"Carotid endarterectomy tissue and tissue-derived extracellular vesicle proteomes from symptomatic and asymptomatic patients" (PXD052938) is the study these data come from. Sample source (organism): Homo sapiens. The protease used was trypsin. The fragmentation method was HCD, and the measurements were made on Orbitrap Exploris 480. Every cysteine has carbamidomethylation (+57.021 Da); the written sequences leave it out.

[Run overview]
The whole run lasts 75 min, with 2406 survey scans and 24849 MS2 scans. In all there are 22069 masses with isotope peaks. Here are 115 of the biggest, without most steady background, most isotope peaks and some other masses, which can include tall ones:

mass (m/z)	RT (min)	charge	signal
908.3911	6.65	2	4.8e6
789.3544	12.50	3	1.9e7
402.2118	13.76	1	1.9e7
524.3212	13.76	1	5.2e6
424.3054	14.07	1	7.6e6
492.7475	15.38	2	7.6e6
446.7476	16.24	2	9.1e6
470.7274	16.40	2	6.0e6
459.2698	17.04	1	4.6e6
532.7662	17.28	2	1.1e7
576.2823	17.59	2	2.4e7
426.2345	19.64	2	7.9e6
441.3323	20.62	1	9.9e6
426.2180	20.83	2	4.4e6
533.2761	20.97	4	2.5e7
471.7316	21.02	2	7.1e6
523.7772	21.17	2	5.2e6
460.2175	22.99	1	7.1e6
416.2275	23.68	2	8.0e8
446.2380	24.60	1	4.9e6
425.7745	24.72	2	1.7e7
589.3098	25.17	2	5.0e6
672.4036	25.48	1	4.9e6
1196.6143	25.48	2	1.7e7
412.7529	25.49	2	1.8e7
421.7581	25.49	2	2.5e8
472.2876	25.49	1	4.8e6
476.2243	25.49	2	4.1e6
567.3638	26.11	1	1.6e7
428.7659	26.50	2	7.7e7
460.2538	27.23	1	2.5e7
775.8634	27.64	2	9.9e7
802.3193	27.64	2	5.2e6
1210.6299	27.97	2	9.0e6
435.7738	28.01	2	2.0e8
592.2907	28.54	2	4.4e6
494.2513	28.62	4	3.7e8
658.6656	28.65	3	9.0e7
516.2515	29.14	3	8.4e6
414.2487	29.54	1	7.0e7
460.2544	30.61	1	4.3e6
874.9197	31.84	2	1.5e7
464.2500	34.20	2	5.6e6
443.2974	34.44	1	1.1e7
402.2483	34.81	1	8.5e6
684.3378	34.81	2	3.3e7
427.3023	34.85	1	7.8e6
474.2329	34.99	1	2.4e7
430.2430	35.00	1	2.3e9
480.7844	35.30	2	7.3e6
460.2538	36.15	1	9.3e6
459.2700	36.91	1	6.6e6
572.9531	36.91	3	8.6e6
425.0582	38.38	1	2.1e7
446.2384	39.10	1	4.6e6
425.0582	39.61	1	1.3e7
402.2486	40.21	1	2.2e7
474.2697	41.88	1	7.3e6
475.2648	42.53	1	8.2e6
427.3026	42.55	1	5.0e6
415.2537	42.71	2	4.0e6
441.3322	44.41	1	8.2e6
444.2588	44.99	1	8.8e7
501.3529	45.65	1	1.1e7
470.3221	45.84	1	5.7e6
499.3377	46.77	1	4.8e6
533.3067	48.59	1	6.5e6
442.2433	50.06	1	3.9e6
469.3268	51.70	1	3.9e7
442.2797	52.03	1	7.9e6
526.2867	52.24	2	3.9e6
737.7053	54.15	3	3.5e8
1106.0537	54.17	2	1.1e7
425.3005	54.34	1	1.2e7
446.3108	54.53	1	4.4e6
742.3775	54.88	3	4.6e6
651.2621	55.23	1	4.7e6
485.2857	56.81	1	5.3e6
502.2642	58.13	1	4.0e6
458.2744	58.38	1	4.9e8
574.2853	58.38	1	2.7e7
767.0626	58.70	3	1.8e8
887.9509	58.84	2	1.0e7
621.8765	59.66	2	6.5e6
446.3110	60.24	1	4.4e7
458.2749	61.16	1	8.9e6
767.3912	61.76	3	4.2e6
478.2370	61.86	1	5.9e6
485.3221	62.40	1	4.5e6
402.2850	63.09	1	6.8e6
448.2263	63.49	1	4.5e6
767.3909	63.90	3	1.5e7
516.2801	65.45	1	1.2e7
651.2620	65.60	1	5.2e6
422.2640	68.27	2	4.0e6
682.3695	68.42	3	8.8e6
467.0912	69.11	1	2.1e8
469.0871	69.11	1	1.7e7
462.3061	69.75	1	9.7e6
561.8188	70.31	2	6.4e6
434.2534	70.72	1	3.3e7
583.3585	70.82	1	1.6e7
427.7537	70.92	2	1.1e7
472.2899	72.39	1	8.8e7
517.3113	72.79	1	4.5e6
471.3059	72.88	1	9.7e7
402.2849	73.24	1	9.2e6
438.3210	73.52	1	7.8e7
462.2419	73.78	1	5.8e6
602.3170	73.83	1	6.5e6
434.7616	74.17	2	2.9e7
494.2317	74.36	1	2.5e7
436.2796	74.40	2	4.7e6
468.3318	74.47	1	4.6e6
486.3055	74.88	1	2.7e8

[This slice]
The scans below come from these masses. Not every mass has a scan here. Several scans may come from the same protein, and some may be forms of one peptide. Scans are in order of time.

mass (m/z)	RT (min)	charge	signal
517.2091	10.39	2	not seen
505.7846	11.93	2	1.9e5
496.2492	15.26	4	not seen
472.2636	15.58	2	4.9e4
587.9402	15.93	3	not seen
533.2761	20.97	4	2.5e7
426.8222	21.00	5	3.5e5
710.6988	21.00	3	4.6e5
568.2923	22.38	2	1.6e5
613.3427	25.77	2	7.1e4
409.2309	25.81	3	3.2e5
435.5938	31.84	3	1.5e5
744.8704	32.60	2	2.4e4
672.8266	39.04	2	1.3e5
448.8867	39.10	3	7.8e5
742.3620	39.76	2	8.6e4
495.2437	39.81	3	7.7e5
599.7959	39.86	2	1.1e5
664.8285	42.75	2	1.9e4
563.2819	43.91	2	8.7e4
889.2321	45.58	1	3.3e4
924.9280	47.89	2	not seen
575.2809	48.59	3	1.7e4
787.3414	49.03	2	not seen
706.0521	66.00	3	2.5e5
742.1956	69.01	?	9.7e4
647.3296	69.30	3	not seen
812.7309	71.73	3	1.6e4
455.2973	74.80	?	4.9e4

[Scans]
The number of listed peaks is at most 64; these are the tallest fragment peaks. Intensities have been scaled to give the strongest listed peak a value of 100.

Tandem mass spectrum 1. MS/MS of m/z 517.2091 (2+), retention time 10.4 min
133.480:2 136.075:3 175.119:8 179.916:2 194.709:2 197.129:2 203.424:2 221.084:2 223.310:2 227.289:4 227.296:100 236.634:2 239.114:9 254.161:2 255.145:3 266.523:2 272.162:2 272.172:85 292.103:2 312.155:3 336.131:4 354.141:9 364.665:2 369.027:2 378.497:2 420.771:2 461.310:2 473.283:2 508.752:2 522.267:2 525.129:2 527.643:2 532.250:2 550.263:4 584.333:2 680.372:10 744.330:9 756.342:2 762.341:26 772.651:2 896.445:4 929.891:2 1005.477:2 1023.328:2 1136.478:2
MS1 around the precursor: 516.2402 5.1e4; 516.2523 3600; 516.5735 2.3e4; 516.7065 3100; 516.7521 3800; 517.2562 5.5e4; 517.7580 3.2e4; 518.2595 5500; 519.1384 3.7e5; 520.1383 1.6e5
Assignment: unidentified

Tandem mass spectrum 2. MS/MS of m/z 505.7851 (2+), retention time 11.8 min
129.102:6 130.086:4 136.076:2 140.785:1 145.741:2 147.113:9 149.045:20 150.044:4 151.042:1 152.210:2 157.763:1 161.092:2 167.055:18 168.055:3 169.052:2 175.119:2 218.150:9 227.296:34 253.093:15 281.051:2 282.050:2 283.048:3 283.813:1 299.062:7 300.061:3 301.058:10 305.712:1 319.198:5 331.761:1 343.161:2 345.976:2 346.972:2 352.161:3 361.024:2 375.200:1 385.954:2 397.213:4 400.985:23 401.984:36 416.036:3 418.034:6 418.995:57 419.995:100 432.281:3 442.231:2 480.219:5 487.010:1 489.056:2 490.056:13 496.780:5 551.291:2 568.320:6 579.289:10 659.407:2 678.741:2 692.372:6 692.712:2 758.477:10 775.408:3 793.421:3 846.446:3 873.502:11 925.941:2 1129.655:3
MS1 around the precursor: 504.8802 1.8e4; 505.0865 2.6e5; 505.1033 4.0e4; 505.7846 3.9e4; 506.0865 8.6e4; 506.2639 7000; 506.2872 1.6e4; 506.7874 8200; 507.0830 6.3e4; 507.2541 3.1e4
Assignment: HDVQVLTAK, 0.99
Annotated peaks:
129.102 → y1-H2O
130.086 → y1-NH3
147.113 → y1
218.150 → y2
253.093 → b2
319.198 → y3
343.161 → internal DVQ
352.161 → b3
397.213 → b7++
432.281 → y4
442.231 → internal DVQV
480.219 → b4
496.780 → prec-H2O++
551.291 → a5
579.289 → b5
659.407 → y6
692.372 → b6
758.477 → y7
775.408 → b7-H2O
793.421 → b7
846.446 → b8-H2O
873.502 → y8

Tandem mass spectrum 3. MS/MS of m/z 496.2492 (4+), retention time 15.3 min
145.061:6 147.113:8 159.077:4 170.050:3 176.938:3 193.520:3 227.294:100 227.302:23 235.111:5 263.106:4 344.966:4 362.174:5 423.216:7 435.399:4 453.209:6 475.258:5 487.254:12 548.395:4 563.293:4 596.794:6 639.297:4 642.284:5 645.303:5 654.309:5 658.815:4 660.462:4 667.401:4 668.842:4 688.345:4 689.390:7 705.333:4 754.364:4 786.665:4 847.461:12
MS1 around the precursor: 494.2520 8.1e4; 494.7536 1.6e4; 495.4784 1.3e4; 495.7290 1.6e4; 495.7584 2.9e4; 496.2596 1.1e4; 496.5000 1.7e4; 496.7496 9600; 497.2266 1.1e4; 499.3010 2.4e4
Assignment: VM[Dioxidation]VIVTDGESHDNHRLK, 0.40
Annotated peaks:
147.113 → y1
235.111 → a2
263.106 → b2
362.174 → b3
475.258 → b4
596.794 → y10++
645.303 → y11-H2O++
654.309 → y11++
667.401 → y5
754.364 → y13++

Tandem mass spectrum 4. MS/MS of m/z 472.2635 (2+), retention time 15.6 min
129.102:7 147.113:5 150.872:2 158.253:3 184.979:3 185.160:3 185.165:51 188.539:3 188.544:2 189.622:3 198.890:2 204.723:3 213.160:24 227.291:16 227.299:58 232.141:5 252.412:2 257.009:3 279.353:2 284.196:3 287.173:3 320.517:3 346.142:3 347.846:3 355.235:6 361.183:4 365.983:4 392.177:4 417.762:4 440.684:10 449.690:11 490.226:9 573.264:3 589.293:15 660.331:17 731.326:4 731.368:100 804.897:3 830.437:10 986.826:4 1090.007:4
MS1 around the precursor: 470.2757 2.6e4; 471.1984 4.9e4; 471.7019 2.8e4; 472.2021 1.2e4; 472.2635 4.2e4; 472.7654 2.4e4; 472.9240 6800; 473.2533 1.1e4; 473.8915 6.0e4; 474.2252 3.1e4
Assignment: IVAAVEEGR, 0.99
Annotated peaks:
185.165 → a2
213.160 → b2
232.141 → y2
284.196 → b3
355.235 → b4
361.183 → y3
490.226 → y4
589.293 → y5
660.331 → y6
731.368 → y7
830.437 → y8

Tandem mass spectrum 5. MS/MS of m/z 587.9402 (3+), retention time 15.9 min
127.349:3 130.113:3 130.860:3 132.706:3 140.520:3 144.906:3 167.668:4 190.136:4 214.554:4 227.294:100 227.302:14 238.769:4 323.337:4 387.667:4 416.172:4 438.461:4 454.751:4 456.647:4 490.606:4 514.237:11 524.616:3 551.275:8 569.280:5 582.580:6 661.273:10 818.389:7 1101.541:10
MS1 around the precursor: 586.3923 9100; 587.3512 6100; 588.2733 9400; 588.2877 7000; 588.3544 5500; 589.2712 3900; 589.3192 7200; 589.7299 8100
Assignment: RGGDAGM[Oxidation]P[Oxidation]GIEENDLAK, 0.40
Annotated peaks:
387.667 → b8++
416.172 → b9++
514.237 → b6
551.275 → y10++
661.273 → b7
818.389 → y7
1101.541 → y10

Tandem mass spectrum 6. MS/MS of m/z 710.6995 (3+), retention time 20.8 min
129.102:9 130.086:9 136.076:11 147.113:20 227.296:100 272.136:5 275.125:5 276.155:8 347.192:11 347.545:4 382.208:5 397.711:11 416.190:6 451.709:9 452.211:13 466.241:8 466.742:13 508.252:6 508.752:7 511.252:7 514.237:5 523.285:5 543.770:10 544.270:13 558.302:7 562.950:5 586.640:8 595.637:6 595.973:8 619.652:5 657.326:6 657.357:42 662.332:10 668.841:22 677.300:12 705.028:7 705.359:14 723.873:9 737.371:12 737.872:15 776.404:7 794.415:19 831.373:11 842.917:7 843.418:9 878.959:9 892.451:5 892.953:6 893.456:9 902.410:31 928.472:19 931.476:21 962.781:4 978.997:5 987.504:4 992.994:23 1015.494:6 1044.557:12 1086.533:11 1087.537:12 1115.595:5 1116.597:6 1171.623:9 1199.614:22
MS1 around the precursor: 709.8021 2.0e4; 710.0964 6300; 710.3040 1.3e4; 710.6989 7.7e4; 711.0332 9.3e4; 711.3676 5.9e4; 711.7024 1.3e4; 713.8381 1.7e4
Assignment: RDQNYPGAIAIHHPNVAEK, 0.99
Annotated peaks:
129.102 → y1-H2O
130.086 → y1-NH3
136.076 → Y immonium
147.113 → y1
272.136 → b2
275.125 → internal HH
276.155 → y2
347.192 → y3
382.208 → internal PNVA
397.711 → y7++
416.190 → b7++
451.709 → b8++
466.241 → y8++
508.252 → b9++
511.252 → internal PNVAE
514.237 → b4
543.770 → b10++
544.270 → b10++ iso1
558.302 → y10++
657.357 → y6
668.841 → b12++
677.300 → b5
705.028 → prec-NH3+++
705.359 → prec-NH3+++ iso1
737.371 → b13++
737.872 → b13++ iso1
776.404 → y7-H2O
794.415 → y7
831.373 → b7
842.917 → b15++
843.418 → b15++ iso1
892.451 → b16++
892.953 → b16++ iso1
893.456 → b16++ iso2
902.410 → b8
931.476 → y8
987.504 → y18++
1015.494 → b9
1044.557 → y9
1086.533 → b10
1087.537 → b10 iso1
1115.595 → y10
1116.597 → y10 iso1
1171.623 → a11
1199.614 → b11

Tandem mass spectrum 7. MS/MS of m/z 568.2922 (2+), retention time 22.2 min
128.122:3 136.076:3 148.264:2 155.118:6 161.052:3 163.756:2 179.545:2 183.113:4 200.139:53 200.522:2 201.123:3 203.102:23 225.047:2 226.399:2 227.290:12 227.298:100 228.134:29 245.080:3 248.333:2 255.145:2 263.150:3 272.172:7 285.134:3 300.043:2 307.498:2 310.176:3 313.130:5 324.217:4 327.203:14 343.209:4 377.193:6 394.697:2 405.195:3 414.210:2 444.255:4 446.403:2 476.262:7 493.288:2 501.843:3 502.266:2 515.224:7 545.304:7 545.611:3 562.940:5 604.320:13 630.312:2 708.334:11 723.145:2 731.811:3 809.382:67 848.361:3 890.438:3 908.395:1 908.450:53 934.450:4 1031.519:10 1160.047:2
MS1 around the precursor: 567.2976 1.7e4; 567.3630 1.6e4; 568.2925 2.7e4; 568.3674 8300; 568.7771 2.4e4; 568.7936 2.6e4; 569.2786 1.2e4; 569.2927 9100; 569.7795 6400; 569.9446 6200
Assignment: NLVTM[Dioxidation]TTAPR, 0.90
Annotated peaks:
183.113 → internal VT-H2O
200.139 → a2
201.123 → internal VT
203.102 → internal TT
228.134 → b2
255.145 → y2-NH3
272.172 → y2
310.176 → b3-NH3
327.203 → b3
343.209 → y3
405.195 → y7++
444.255 → y4
502.266 → y9-H2O++
545.304 → y5
708.334 → y6
809.382 → y7
890.438 → y8-H2O
908.450 → y8

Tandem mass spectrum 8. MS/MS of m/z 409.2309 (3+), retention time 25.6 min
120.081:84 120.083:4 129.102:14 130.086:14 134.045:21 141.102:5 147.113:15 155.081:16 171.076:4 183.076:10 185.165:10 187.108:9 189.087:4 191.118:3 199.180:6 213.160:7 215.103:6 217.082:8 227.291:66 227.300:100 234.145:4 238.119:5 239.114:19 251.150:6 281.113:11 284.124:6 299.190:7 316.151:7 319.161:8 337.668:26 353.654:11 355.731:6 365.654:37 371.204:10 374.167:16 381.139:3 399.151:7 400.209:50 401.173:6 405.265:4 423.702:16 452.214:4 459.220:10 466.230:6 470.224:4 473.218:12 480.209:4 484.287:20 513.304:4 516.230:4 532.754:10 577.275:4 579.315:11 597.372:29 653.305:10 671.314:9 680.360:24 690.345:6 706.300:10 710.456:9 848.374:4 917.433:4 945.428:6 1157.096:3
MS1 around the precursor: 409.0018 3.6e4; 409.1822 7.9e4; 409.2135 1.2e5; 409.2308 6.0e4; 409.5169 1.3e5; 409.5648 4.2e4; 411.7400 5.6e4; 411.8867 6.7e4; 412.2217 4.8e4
Assignment: EATDVIIIHSK, 0.99
Annotated peaks:
129.102 → y1-H2O
130.086 → y1-NH3
147.113 → y1
183.076 → b2-H2O
234.145 → y2
284.124 → b3-H2O
299.190 → y5++
355.731 → y6++
371.204 → y3
399.151 → b4-H2O
405.265 → y7++
484.287 → y4
513.304 → y9++
516.230 → b5
597.372 → y5
710.456 → y6

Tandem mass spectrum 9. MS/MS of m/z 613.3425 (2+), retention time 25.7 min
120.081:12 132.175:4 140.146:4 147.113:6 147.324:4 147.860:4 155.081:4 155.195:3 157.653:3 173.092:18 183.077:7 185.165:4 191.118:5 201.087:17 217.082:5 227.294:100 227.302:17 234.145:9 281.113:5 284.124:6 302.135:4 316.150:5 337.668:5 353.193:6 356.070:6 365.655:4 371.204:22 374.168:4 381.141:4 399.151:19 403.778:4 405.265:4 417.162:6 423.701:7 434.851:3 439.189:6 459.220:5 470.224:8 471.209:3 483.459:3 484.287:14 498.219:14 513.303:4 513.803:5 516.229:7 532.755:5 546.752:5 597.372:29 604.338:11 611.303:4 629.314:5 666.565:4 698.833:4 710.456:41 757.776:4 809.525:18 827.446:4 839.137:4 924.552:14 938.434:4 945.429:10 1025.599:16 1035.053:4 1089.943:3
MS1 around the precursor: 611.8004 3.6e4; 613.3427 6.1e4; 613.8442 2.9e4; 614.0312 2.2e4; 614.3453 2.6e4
The same neutral mass as scan 8, in a different charge state and at about the same time. The peaks in common include that scan's y1, y2, y3, y4, y5, y6, y7++ and y9++.
Assignment: EATDVIIIHSK, 0.99
Annotated peaks:
147.113 → y1
173.092 → a2
183.077 → b2-H2O
201.087 → b2
217.082 → internal TD
234.145 → y2
284.124 → b3-H2O
302.135 → b3
316.150 → internal TDV
353.193 → y3-H2O
371.204 → y3
399.151 → b4-H2O
405.265 → y7++
417.162 → b4
484.287 → y4
498.219 → b5-H2O
513.303 → y9++
513.803 → y9++ iso1
516.229 → b5
597.372 → y5
604.338 → prec-H2O++
611.303 → b6-H2O
629.314 → b6
710.456 → y6
809.525 → y7
924.552 → y8
1025.599 → y9

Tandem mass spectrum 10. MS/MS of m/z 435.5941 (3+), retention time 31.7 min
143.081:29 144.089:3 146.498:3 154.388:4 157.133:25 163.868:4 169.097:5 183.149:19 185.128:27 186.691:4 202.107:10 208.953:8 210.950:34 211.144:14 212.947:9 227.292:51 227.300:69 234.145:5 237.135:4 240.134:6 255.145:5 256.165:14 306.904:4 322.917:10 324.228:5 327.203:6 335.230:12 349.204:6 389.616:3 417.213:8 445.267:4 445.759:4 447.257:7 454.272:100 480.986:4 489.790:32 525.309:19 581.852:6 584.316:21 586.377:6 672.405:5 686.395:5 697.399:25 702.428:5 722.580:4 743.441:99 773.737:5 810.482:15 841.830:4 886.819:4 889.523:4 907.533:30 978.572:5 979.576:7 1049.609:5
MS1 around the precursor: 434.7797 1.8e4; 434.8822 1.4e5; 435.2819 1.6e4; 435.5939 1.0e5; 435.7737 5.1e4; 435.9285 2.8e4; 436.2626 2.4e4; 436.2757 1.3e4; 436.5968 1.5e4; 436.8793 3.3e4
Assignment: AAIAAPILHVNSK, 0.99
Annotated peaks:
143.081 → b2
157.133 → internal AI-CO
169.097 → internal AP
183.149 → internal PI-CO
185.128 → internal AI
211.144 → internal PI
234.145 → y2
237.135 → internal HV
240.134 → internal AAP
256.165 → b3
324.228 → internal PIL
327.203 → b4
349.204 → y6++
445.267 → y8-H2O++
445.759 → y8-NH3++
447.257 → y4
454.272 → y8++
489.790 → y9++
525.309 → y10++
581.852 → y11++
584.316 → y5
697.399 → y6
810.482 → y7
889.523 → y8-H2O
907.533 → y8
978.572 → y9
1049.609 → y10

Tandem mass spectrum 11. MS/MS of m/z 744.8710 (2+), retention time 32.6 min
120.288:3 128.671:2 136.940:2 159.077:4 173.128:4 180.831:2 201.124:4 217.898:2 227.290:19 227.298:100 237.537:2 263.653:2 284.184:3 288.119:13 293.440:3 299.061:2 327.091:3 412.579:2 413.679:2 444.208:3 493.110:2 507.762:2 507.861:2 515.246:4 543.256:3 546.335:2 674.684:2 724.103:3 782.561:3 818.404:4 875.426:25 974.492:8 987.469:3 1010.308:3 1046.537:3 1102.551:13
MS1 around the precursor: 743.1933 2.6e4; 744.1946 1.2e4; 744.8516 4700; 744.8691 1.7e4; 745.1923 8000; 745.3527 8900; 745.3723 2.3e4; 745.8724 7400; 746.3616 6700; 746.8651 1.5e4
Assignment: TGEVGAVGPP[Oxidation]GFAGEK, 0.35
Annotated peaks:
159.077 → b2
288.119 → b3
444.208 → b5
515.246 → b6
543.256 → internal PP[Oxidation]GFAG
818.404 → y8
875.426 → y9
974.492 → y10
1102.551 → y12

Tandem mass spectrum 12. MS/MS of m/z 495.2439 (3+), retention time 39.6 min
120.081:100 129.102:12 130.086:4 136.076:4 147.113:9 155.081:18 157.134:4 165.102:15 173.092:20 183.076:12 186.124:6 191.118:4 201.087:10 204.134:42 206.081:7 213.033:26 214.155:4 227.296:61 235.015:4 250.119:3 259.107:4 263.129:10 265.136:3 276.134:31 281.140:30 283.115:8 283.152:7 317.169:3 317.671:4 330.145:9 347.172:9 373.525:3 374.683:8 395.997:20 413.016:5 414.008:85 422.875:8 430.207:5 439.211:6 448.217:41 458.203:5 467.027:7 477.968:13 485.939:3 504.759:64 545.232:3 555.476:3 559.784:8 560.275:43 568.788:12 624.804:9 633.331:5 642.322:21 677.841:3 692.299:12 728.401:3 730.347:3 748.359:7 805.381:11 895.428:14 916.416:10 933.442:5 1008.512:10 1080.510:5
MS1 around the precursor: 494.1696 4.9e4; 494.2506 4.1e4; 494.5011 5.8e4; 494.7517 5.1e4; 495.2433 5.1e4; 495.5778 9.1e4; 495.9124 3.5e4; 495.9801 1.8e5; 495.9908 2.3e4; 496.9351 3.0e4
Assignment: EAFQLFDRTGDGK, 0.99
Annotated peaks:
120.081 → F immonium
129.102 → y1-H2O
130.086 → y1-NH3
147.113 → y1
173.092 → a2
183.076 → b2-H2O
186.124 → y2-H2O
201.087 → b2
204.134 → y2
276.134 → internal FQ
317.169 → y6++
330.145 → b3-H2O
347.172 → internal AFQ
374.683 → y7++
430.207 → internal DRTG
439.211 → y8-H2O++
448.217 → y8++
458.203 → b4-H2O
504.759 → y9++
559.784 → y10-H2O++
560.275 → y10-NH3++
568.788 → y10++
633.331 → y6
642.322 → y11++
677.841 → y12++
730.347 → y7-H2O
748.359 → y7
895.428 → y8
1008.512 → y9

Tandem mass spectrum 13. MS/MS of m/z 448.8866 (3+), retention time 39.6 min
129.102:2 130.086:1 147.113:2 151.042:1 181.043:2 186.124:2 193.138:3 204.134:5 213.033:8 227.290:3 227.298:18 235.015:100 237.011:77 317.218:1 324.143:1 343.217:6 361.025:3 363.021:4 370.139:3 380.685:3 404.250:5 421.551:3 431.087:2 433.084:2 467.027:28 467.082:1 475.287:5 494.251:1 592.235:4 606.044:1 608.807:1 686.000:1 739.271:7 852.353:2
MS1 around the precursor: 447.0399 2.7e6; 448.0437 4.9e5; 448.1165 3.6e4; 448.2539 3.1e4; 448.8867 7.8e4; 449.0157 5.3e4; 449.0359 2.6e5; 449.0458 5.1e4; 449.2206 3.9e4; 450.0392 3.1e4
Assignment: EDLHDM[Oxidation]LASLGK, 0.90
Annotated peaks:
129.102 → y1-H2O
130.086 → y1-NH3
147.113 → y1
186.124 → y2-H2O
204.134 → y2
317.218 → y3
370.139 → b6-H2O++
404.250 → y4
475.287 → y5
494.251 → y9++
592.235 → b5-H2O
739.271 → b6-H2O
852.353 → b7-H2O

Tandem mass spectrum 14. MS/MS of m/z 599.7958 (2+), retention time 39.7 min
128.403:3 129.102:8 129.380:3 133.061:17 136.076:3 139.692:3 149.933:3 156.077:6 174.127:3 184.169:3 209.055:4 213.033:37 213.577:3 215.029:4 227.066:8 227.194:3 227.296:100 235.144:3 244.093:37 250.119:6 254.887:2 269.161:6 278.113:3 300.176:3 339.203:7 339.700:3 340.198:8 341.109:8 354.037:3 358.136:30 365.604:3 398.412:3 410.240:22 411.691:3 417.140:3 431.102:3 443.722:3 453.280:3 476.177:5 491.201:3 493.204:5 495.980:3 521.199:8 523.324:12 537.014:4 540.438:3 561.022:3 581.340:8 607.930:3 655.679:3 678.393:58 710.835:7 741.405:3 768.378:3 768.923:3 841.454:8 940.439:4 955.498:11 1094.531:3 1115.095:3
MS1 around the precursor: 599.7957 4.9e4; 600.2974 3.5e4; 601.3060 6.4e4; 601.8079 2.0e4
Assignment: DQNYPGAIAIH, 0.99
Annotated peaks:
136.076 → Y immonium
156.077 → y1
227.066 → b2-NH3
244.093 → b2
269.161 → y2
339.203 → internal PGAI
339.700 → y7++
340.198 → y3
341.109 → b3-NH3
358.136 → b3
410.240 → internal PGAIA
453.280 → y4
493.204 → a4
521.199 → b4
523.324 → internal PGAIAI
581.340 → y6
678.393 → y7
841.454 → y8
955.498 → y9

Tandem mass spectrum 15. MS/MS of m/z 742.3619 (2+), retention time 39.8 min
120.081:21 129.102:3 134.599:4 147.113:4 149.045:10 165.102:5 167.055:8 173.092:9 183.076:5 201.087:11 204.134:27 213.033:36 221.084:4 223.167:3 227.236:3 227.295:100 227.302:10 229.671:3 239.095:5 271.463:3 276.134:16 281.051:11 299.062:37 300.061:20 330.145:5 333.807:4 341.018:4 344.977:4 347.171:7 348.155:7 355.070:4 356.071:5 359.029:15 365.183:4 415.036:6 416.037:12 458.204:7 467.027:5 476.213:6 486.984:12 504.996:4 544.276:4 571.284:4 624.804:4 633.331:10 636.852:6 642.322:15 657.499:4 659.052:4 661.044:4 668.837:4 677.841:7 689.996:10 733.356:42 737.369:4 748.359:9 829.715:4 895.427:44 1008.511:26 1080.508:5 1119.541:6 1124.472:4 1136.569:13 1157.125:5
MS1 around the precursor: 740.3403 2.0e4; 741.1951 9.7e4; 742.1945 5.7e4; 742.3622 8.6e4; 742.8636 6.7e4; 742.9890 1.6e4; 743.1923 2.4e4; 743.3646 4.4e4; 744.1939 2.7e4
The same neutral mass as scan 12, at another charge and at about the same time. Recurring here: scan 12's y1, y2, y6, y7, y8, y9, y11++ and y12++.
Assignment: EAFQLFDRTGDGK, 0.99
Annotated peaks:
120.081 → F immonium
129.102 → y1-H2O
147.113 → y1
173.092 → a2
183.076 → b2-H2O
201.087 → b2
204.134 → y2
330.145 → b3-H2O
347.171 → internal AFQ
348.155 → b3
458.204 → b4-H2O
476.213 → b4
571.284 → b5-H2O
633.331 → y6
642.322 → y11++
668.837 → y12-H2O++
677.841 → y12++
733.356 → prec-H2O++
748.359 → y7
895.427 → y8
1008.511 → y9
1119.541 → y10-NH3
1136.569 → y10

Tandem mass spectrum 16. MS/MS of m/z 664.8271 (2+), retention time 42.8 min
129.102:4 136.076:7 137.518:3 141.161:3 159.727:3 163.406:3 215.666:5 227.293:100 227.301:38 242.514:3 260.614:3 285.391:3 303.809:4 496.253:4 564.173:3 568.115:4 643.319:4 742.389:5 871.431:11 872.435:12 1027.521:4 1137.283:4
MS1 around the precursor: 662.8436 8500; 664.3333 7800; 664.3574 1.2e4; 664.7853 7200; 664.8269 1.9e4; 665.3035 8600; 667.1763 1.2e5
Assignment: ATEGVEVFYTGR, 0.90
Annotated peaks:
136.076 → Y immonium
496.253 → y4
643.319 → y5
742.389 → y6
871.431 → y7
872.435 → y7 iso1
1027.521 → y9

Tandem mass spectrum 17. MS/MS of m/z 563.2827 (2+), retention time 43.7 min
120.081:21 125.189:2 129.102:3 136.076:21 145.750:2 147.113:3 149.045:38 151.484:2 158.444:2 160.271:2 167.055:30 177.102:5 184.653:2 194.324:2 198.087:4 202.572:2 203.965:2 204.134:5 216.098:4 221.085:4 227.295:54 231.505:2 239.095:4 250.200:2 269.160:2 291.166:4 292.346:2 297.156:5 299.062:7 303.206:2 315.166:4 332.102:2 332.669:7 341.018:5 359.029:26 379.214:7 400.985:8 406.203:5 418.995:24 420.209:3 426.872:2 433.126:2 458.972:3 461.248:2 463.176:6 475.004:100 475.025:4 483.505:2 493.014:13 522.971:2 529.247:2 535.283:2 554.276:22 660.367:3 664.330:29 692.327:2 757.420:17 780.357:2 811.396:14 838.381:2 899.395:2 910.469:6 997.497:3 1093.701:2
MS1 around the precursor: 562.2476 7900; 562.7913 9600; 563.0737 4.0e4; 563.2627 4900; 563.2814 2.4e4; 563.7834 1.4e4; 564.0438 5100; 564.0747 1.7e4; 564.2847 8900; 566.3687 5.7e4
Assignment: QSVFPFESGK, 0.99
Annotated peaks:
120.081 → F immonium
129.102 → y1-H2O
147.113 → y1
198.087 → b2-H2O
204.134 → y2
216.098 → b2
291.166 → y3
297.156 → b3-H2O
315.166 → b3
332.669 → y6++
406.203 → y7++
420.209 → y4
554.276 → prec-H2O++
664.330 → y6
811.396 → y7
910.469 → y8
997.497 → y9

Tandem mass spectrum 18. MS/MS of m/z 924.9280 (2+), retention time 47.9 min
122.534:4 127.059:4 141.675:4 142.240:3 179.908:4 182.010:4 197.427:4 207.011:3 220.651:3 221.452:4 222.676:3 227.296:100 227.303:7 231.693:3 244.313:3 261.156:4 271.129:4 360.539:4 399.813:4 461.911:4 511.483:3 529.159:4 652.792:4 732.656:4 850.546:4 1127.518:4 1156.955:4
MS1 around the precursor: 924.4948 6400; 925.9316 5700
Assignment: no confident match

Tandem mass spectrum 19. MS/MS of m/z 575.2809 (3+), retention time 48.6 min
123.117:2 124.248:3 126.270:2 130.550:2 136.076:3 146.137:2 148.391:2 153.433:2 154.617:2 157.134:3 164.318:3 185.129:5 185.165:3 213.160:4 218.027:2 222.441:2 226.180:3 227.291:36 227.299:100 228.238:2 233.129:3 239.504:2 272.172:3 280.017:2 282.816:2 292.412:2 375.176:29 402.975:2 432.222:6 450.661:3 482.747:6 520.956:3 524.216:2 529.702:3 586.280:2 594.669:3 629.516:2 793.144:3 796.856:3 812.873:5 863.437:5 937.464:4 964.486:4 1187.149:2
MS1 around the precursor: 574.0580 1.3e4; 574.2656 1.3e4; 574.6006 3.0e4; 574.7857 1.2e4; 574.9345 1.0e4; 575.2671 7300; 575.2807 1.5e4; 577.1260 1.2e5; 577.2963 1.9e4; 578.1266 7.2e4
Assignment: NNKEHHTQEM[Oxidation]GVKR, 0.30
Annotated peaks:
432.222 → y7++
482.747 → y8++
863.437 → y7
964.486 → y8

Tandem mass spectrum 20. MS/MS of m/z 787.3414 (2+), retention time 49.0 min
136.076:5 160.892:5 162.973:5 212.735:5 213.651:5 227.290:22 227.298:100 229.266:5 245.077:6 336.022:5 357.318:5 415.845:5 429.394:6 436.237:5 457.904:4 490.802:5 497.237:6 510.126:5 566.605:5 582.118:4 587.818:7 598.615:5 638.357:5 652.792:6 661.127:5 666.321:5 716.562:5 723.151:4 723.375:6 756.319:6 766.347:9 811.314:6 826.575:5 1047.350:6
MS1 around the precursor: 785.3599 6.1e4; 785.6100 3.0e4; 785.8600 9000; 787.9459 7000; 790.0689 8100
Assignment: DESVDYVPM[Oxidation]LDM[Oxidation]K, 0.60
Annotated peaks:
136.076 → Y immonium
245.077 → b2
766.347 → y6

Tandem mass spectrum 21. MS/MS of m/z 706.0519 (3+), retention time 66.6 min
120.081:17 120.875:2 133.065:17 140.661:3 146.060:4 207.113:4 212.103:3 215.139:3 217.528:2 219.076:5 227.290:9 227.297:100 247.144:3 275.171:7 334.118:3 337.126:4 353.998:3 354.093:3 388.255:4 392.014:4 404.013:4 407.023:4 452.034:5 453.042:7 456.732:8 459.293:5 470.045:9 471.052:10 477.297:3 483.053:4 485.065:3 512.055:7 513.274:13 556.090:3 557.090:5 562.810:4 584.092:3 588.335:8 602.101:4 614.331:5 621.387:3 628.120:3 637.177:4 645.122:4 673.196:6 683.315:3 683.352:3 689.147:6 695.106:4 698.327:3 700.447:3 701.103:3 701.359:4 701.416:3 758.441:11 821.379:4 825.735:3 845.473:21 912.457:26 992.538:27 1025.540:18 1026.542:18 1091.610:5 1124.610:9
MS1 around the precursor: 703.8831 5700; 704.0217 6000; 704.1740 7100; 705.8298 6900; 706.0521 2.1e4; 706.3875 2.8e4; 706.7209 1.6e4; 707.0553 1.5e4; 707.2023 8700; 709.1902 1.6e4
Assignment: TIVHYSPNLVFSGIEAIQK, 0.99
Annotated peaks:
120.081 → F immonium
215.139 → b2
275.171 → y2
388.255 → y3
456.732 → b8++
459.293 → y4
513.274 → b9++
562.810 → b10++
588.335 → y5
614.331 → b5
683.352 → b6-H2O
701.359 → b6
701.416 → y6
758.441 → y7
845.473 → y8
912.457 → b8
992.538 → y9
1025.540 → b9
1026.542 → b9 iso1
1091.610 → y10
1124.610 → b10

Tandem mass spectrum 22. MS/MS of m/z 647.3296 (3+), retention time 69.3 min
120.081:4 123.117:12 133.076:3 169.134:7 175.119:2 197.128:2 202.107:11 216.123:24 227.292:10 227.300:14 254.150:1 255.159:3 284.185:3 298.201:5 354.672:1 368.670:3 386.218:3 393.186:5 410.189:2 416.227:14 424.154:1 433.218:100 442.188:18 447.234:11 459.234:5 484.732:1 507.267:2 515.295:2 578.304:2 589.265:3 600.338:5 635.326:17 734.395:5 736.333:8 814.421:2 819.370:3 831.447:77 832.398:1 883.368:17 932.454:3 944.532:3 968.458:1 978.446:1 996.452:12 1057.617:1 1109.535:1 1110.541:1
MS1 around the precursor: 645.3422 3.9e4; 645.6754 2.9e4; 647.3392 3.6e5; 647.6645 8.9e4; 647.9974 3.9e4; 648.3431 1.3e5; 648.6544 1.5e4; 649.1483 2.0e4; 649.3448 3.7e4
Assignment: LAM[Oxidation]QEFM[Oxidation]ILPVGAANFR, 0.99
Annotated peaks:
120.081 → F immonium
175.119 → y1
254.150 → internal PVG
416.227 → y8++
424.154 → internal EFM[Oxidation]
507.267 → y4
578.304 → y5
589.265 → b5
635.326 → y6
734.395 → y7
736.333 → b6
814.421 → y8-NH3
819.370 → b7-CH4SO
831.447 → y8
883.368 → b7
932.454 → b8-CH4SO
944.532 → y9
968.458 → a8
978.446 → b8-H2O
996.452 → b8
1057.617 → y10
1109.535 → b9
1110.541 → b9 iso1

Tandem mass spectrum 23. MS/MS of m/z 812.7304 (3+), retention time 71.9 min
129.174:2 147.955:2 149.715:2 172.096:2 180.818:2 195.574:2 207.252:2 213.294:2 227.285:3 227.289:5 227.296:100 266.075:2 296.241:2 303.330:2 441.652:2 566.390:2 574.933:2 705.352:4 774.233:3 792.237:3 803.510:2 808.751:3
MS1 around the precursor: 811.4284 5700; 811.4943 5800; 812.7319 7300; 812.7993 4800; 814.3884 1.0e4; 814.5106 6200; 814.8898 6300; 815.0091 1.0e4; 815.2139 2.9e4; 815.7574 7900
Assignment: none found

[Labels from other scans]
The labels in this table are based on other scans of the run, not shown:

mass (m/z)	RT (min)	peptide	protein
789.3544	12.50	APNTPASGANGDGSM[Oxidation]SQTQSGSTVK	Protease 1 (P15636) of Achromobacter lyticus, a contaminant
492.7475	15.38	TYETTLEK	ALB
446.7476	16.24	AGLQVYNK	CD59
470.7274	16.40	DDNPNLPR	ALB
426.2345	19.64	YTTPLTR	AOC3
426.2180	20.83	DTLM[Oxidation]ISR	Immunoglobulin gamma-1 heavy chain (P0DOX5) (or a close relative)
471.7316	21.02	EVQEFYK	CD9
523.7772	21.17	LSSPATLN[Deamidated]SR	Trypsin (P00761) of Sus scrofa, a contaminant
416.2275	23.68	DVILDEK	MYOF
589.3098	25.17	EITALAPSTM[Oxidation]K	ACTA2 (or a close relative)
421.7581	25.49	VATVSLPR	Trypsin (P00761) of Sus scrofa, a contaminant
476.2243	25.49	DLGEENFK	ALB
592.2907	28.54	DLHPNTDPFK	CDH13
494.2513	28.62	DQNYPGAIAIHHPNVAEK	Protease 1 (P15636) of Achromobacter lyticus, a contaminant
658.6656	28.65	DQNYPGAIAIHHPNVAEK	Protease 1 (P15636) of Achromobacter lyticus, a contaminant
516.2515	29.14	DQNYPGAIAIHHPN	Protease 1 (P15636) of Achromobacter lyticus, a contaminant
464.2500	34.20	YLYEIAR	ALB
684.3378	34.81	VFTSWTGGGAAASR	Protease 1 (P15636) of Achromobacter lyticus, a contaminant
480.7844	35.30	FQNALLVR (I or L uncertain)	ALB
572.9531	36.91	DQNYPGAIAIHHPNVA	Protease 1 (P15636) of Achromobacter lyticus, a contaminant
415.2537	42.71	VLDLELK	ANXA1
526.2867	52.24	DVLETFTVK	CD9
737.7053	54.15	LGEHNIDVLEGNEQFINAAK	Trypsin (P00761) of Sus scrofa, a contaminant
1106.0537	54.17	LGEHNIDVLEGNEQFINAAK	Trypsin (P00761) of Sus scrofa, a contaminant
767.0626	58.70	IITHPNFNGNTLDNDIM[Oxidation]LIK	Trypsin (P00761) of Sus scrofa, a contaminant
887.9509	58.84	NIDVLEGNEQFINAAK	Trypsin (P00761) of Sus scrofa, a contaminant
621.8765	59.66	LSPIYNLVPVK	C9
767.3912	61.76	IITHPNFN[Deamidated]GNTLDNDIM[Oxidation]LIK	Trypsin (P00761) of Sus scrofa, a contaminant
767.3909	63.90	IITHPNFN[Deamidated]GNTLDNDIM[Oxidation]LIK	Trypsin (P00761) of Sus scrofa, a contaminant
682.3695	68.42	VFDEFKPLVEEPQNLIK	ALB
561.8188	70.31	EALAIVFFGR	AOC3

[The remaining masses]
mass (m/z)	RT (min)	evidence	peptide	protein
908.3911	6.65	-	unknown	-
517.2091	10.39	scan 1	unknown	-
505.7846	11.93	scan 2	HDVQVLTAK	CSPG4
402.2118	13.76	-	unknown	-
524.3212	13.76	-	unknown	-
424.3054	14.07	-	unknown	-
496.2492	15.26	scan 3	VM[Dioxidation]VIVTDGESHDNHRLK (only a guess)	ITGA1, if the peptide is right
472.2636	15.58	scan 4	IVAAVEEGR	ATP2A2 (or a close relative)
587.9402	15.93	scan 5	RGGDAGM[Oxidation]P[Oxidation]GIEENDLAK (only a guess)	GOLM2, if the peptide is right
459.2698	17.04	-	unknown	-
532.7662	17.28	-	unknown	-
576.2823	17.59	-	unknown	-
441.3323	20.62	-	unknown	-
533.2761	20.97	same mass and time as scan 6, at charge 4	RDQNYPGAIAIHHPNVAEK	Protease 1 (P15636) of Achromobacter lyticus, a contaminant
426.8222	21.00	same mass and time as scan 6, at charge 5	RDQNYPGAIAIHHPNVAEK	Protease 1 (P15636) of Achromobacter lyticus, a contaminant
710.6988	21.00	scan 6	RDQNYPGAIAIHHPNVAEK	Protease 1 (P15636) of Achromobacter lyticus, a contaminant
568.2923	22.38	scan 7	NLVTM[Dioxidation]TTAPR	AOC3
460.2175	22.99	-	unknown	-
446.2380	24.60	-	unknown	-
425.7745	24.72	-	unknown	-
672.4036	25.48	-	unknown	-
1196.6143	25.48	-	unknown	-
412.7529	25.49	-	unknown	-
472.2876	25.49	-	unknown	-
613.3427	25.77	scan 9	EATDVIIIHSK	ANPEP
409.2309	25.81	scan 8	EATDVIIIHSK	ANPEP
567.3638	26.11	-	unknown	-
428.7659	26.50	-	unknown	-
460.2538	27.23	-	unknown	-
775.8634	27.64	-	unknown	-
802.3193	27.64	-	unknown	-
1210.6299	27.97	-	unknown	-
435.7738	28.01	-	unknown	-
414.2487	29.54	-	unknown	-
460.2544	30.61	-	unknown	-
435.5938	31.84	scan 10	AAIAAPILHVNSK	GGT5
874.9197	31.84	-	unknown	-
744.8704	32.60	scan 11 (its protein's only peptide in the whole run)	TGEVGAVGPP[Oxidation]GFAGEK (only a guess)	COL1A2, if the peptide is right (rests on one peptide)
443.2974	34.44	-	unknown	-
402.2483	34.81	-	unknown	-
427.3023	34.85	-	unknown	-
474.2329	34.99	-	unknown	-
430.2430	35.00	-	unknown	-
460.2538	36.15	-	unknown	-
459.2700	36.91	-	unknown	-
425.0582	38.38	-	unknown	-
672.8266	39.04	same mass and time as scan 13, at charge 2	EDLHDM[Oxidation]LASLGK	MYL9 (or a close relative)
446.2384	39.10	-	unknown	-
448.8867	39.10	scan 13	EDLHDM[Oxidation]LASLGK	MYL9 (or a close relative)
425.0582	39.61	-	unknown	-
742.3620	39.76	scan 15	EAFQLFDRTGDGK	MYL6
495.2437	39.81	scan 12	EAFQLFDRTGDGK	MYL6
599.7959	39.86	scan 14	DQNYPGAIAIH	Protease 1 (P15636) of Achromobacter lyticus, a contaminant
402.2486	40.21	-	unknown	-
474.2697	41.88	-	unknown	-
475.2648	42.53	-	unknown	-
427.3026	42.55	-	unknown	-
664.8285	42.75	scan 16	ATEGVEVFYTGR	GGT5
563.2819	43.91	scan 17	QSVFPFESGK	LGALS3
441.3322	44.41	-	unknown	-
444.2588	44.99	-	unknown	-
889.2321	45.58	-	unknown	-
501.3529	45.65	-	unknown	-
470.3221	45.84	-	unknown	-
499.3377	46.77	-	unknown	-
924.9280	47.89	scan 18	unknown	-
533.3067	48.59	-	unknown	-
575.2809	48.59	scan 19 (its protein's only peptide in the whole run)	NNKEHHTQEM[Oxidation]GVKR (only a guess)	TGM7, if the peptide is right (rests on one peptide)
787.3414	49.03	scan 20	DESVDYVPM[Oxidation]LDM[Oxidation]K (uncertain)	PDGFRB, if the peptide is right
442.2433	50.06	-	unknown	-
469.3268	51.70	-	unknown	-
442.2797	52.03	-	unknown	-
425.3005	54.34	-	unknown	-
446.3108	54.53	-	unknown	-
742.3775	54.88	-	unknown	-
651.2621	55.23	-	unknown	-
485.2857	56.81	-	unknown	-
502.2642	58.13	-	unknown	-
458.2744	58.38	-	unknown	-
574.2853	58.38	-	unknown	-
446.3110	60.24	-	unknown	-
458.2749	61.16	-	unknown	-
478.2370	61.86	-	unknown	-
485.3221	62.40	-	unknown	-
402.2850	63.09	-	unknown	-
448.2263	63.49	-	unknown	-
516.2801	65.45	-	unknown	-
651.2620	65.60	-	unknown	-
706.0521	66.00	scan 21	TIVHYSPNLVFSGIEAIQK	ITGA1
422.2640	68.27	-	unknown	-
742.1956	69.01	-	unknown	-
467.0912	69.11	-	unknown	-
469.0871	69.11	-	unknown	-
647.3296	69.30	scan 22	LAM[Oxidation]QEFM[Oxidation]ILPVGAANFR	ENO1
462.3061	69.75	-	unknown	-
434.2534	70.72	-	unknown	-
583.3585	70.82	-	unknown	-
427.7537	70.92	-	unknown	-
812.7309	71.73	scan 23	unknown	-
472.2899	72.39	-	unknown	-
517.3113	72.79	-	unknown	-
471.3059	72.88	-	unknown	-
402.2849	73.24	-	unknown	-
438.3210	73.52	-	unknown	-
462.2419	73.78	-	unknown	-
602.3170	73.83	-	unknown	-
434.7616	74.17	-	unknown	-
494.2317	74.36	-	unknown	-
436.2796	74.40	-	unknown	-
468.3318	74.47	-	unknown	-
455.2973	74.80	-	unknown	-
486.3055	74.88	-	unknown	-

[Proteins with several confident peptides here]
- Scans 6 and 14: 2 peptides of Protease 1 (P15636, Achromobacter lyticus), a common contaminant. These scans cover residues 342-360 of its 653 residues.
- Scans 10 and 16: 2 peptides of Glutathione hydrolase 5 proenzyme (GGT5, P36269). These scans cover residues 228-239 and 515-527 of its 586 residues.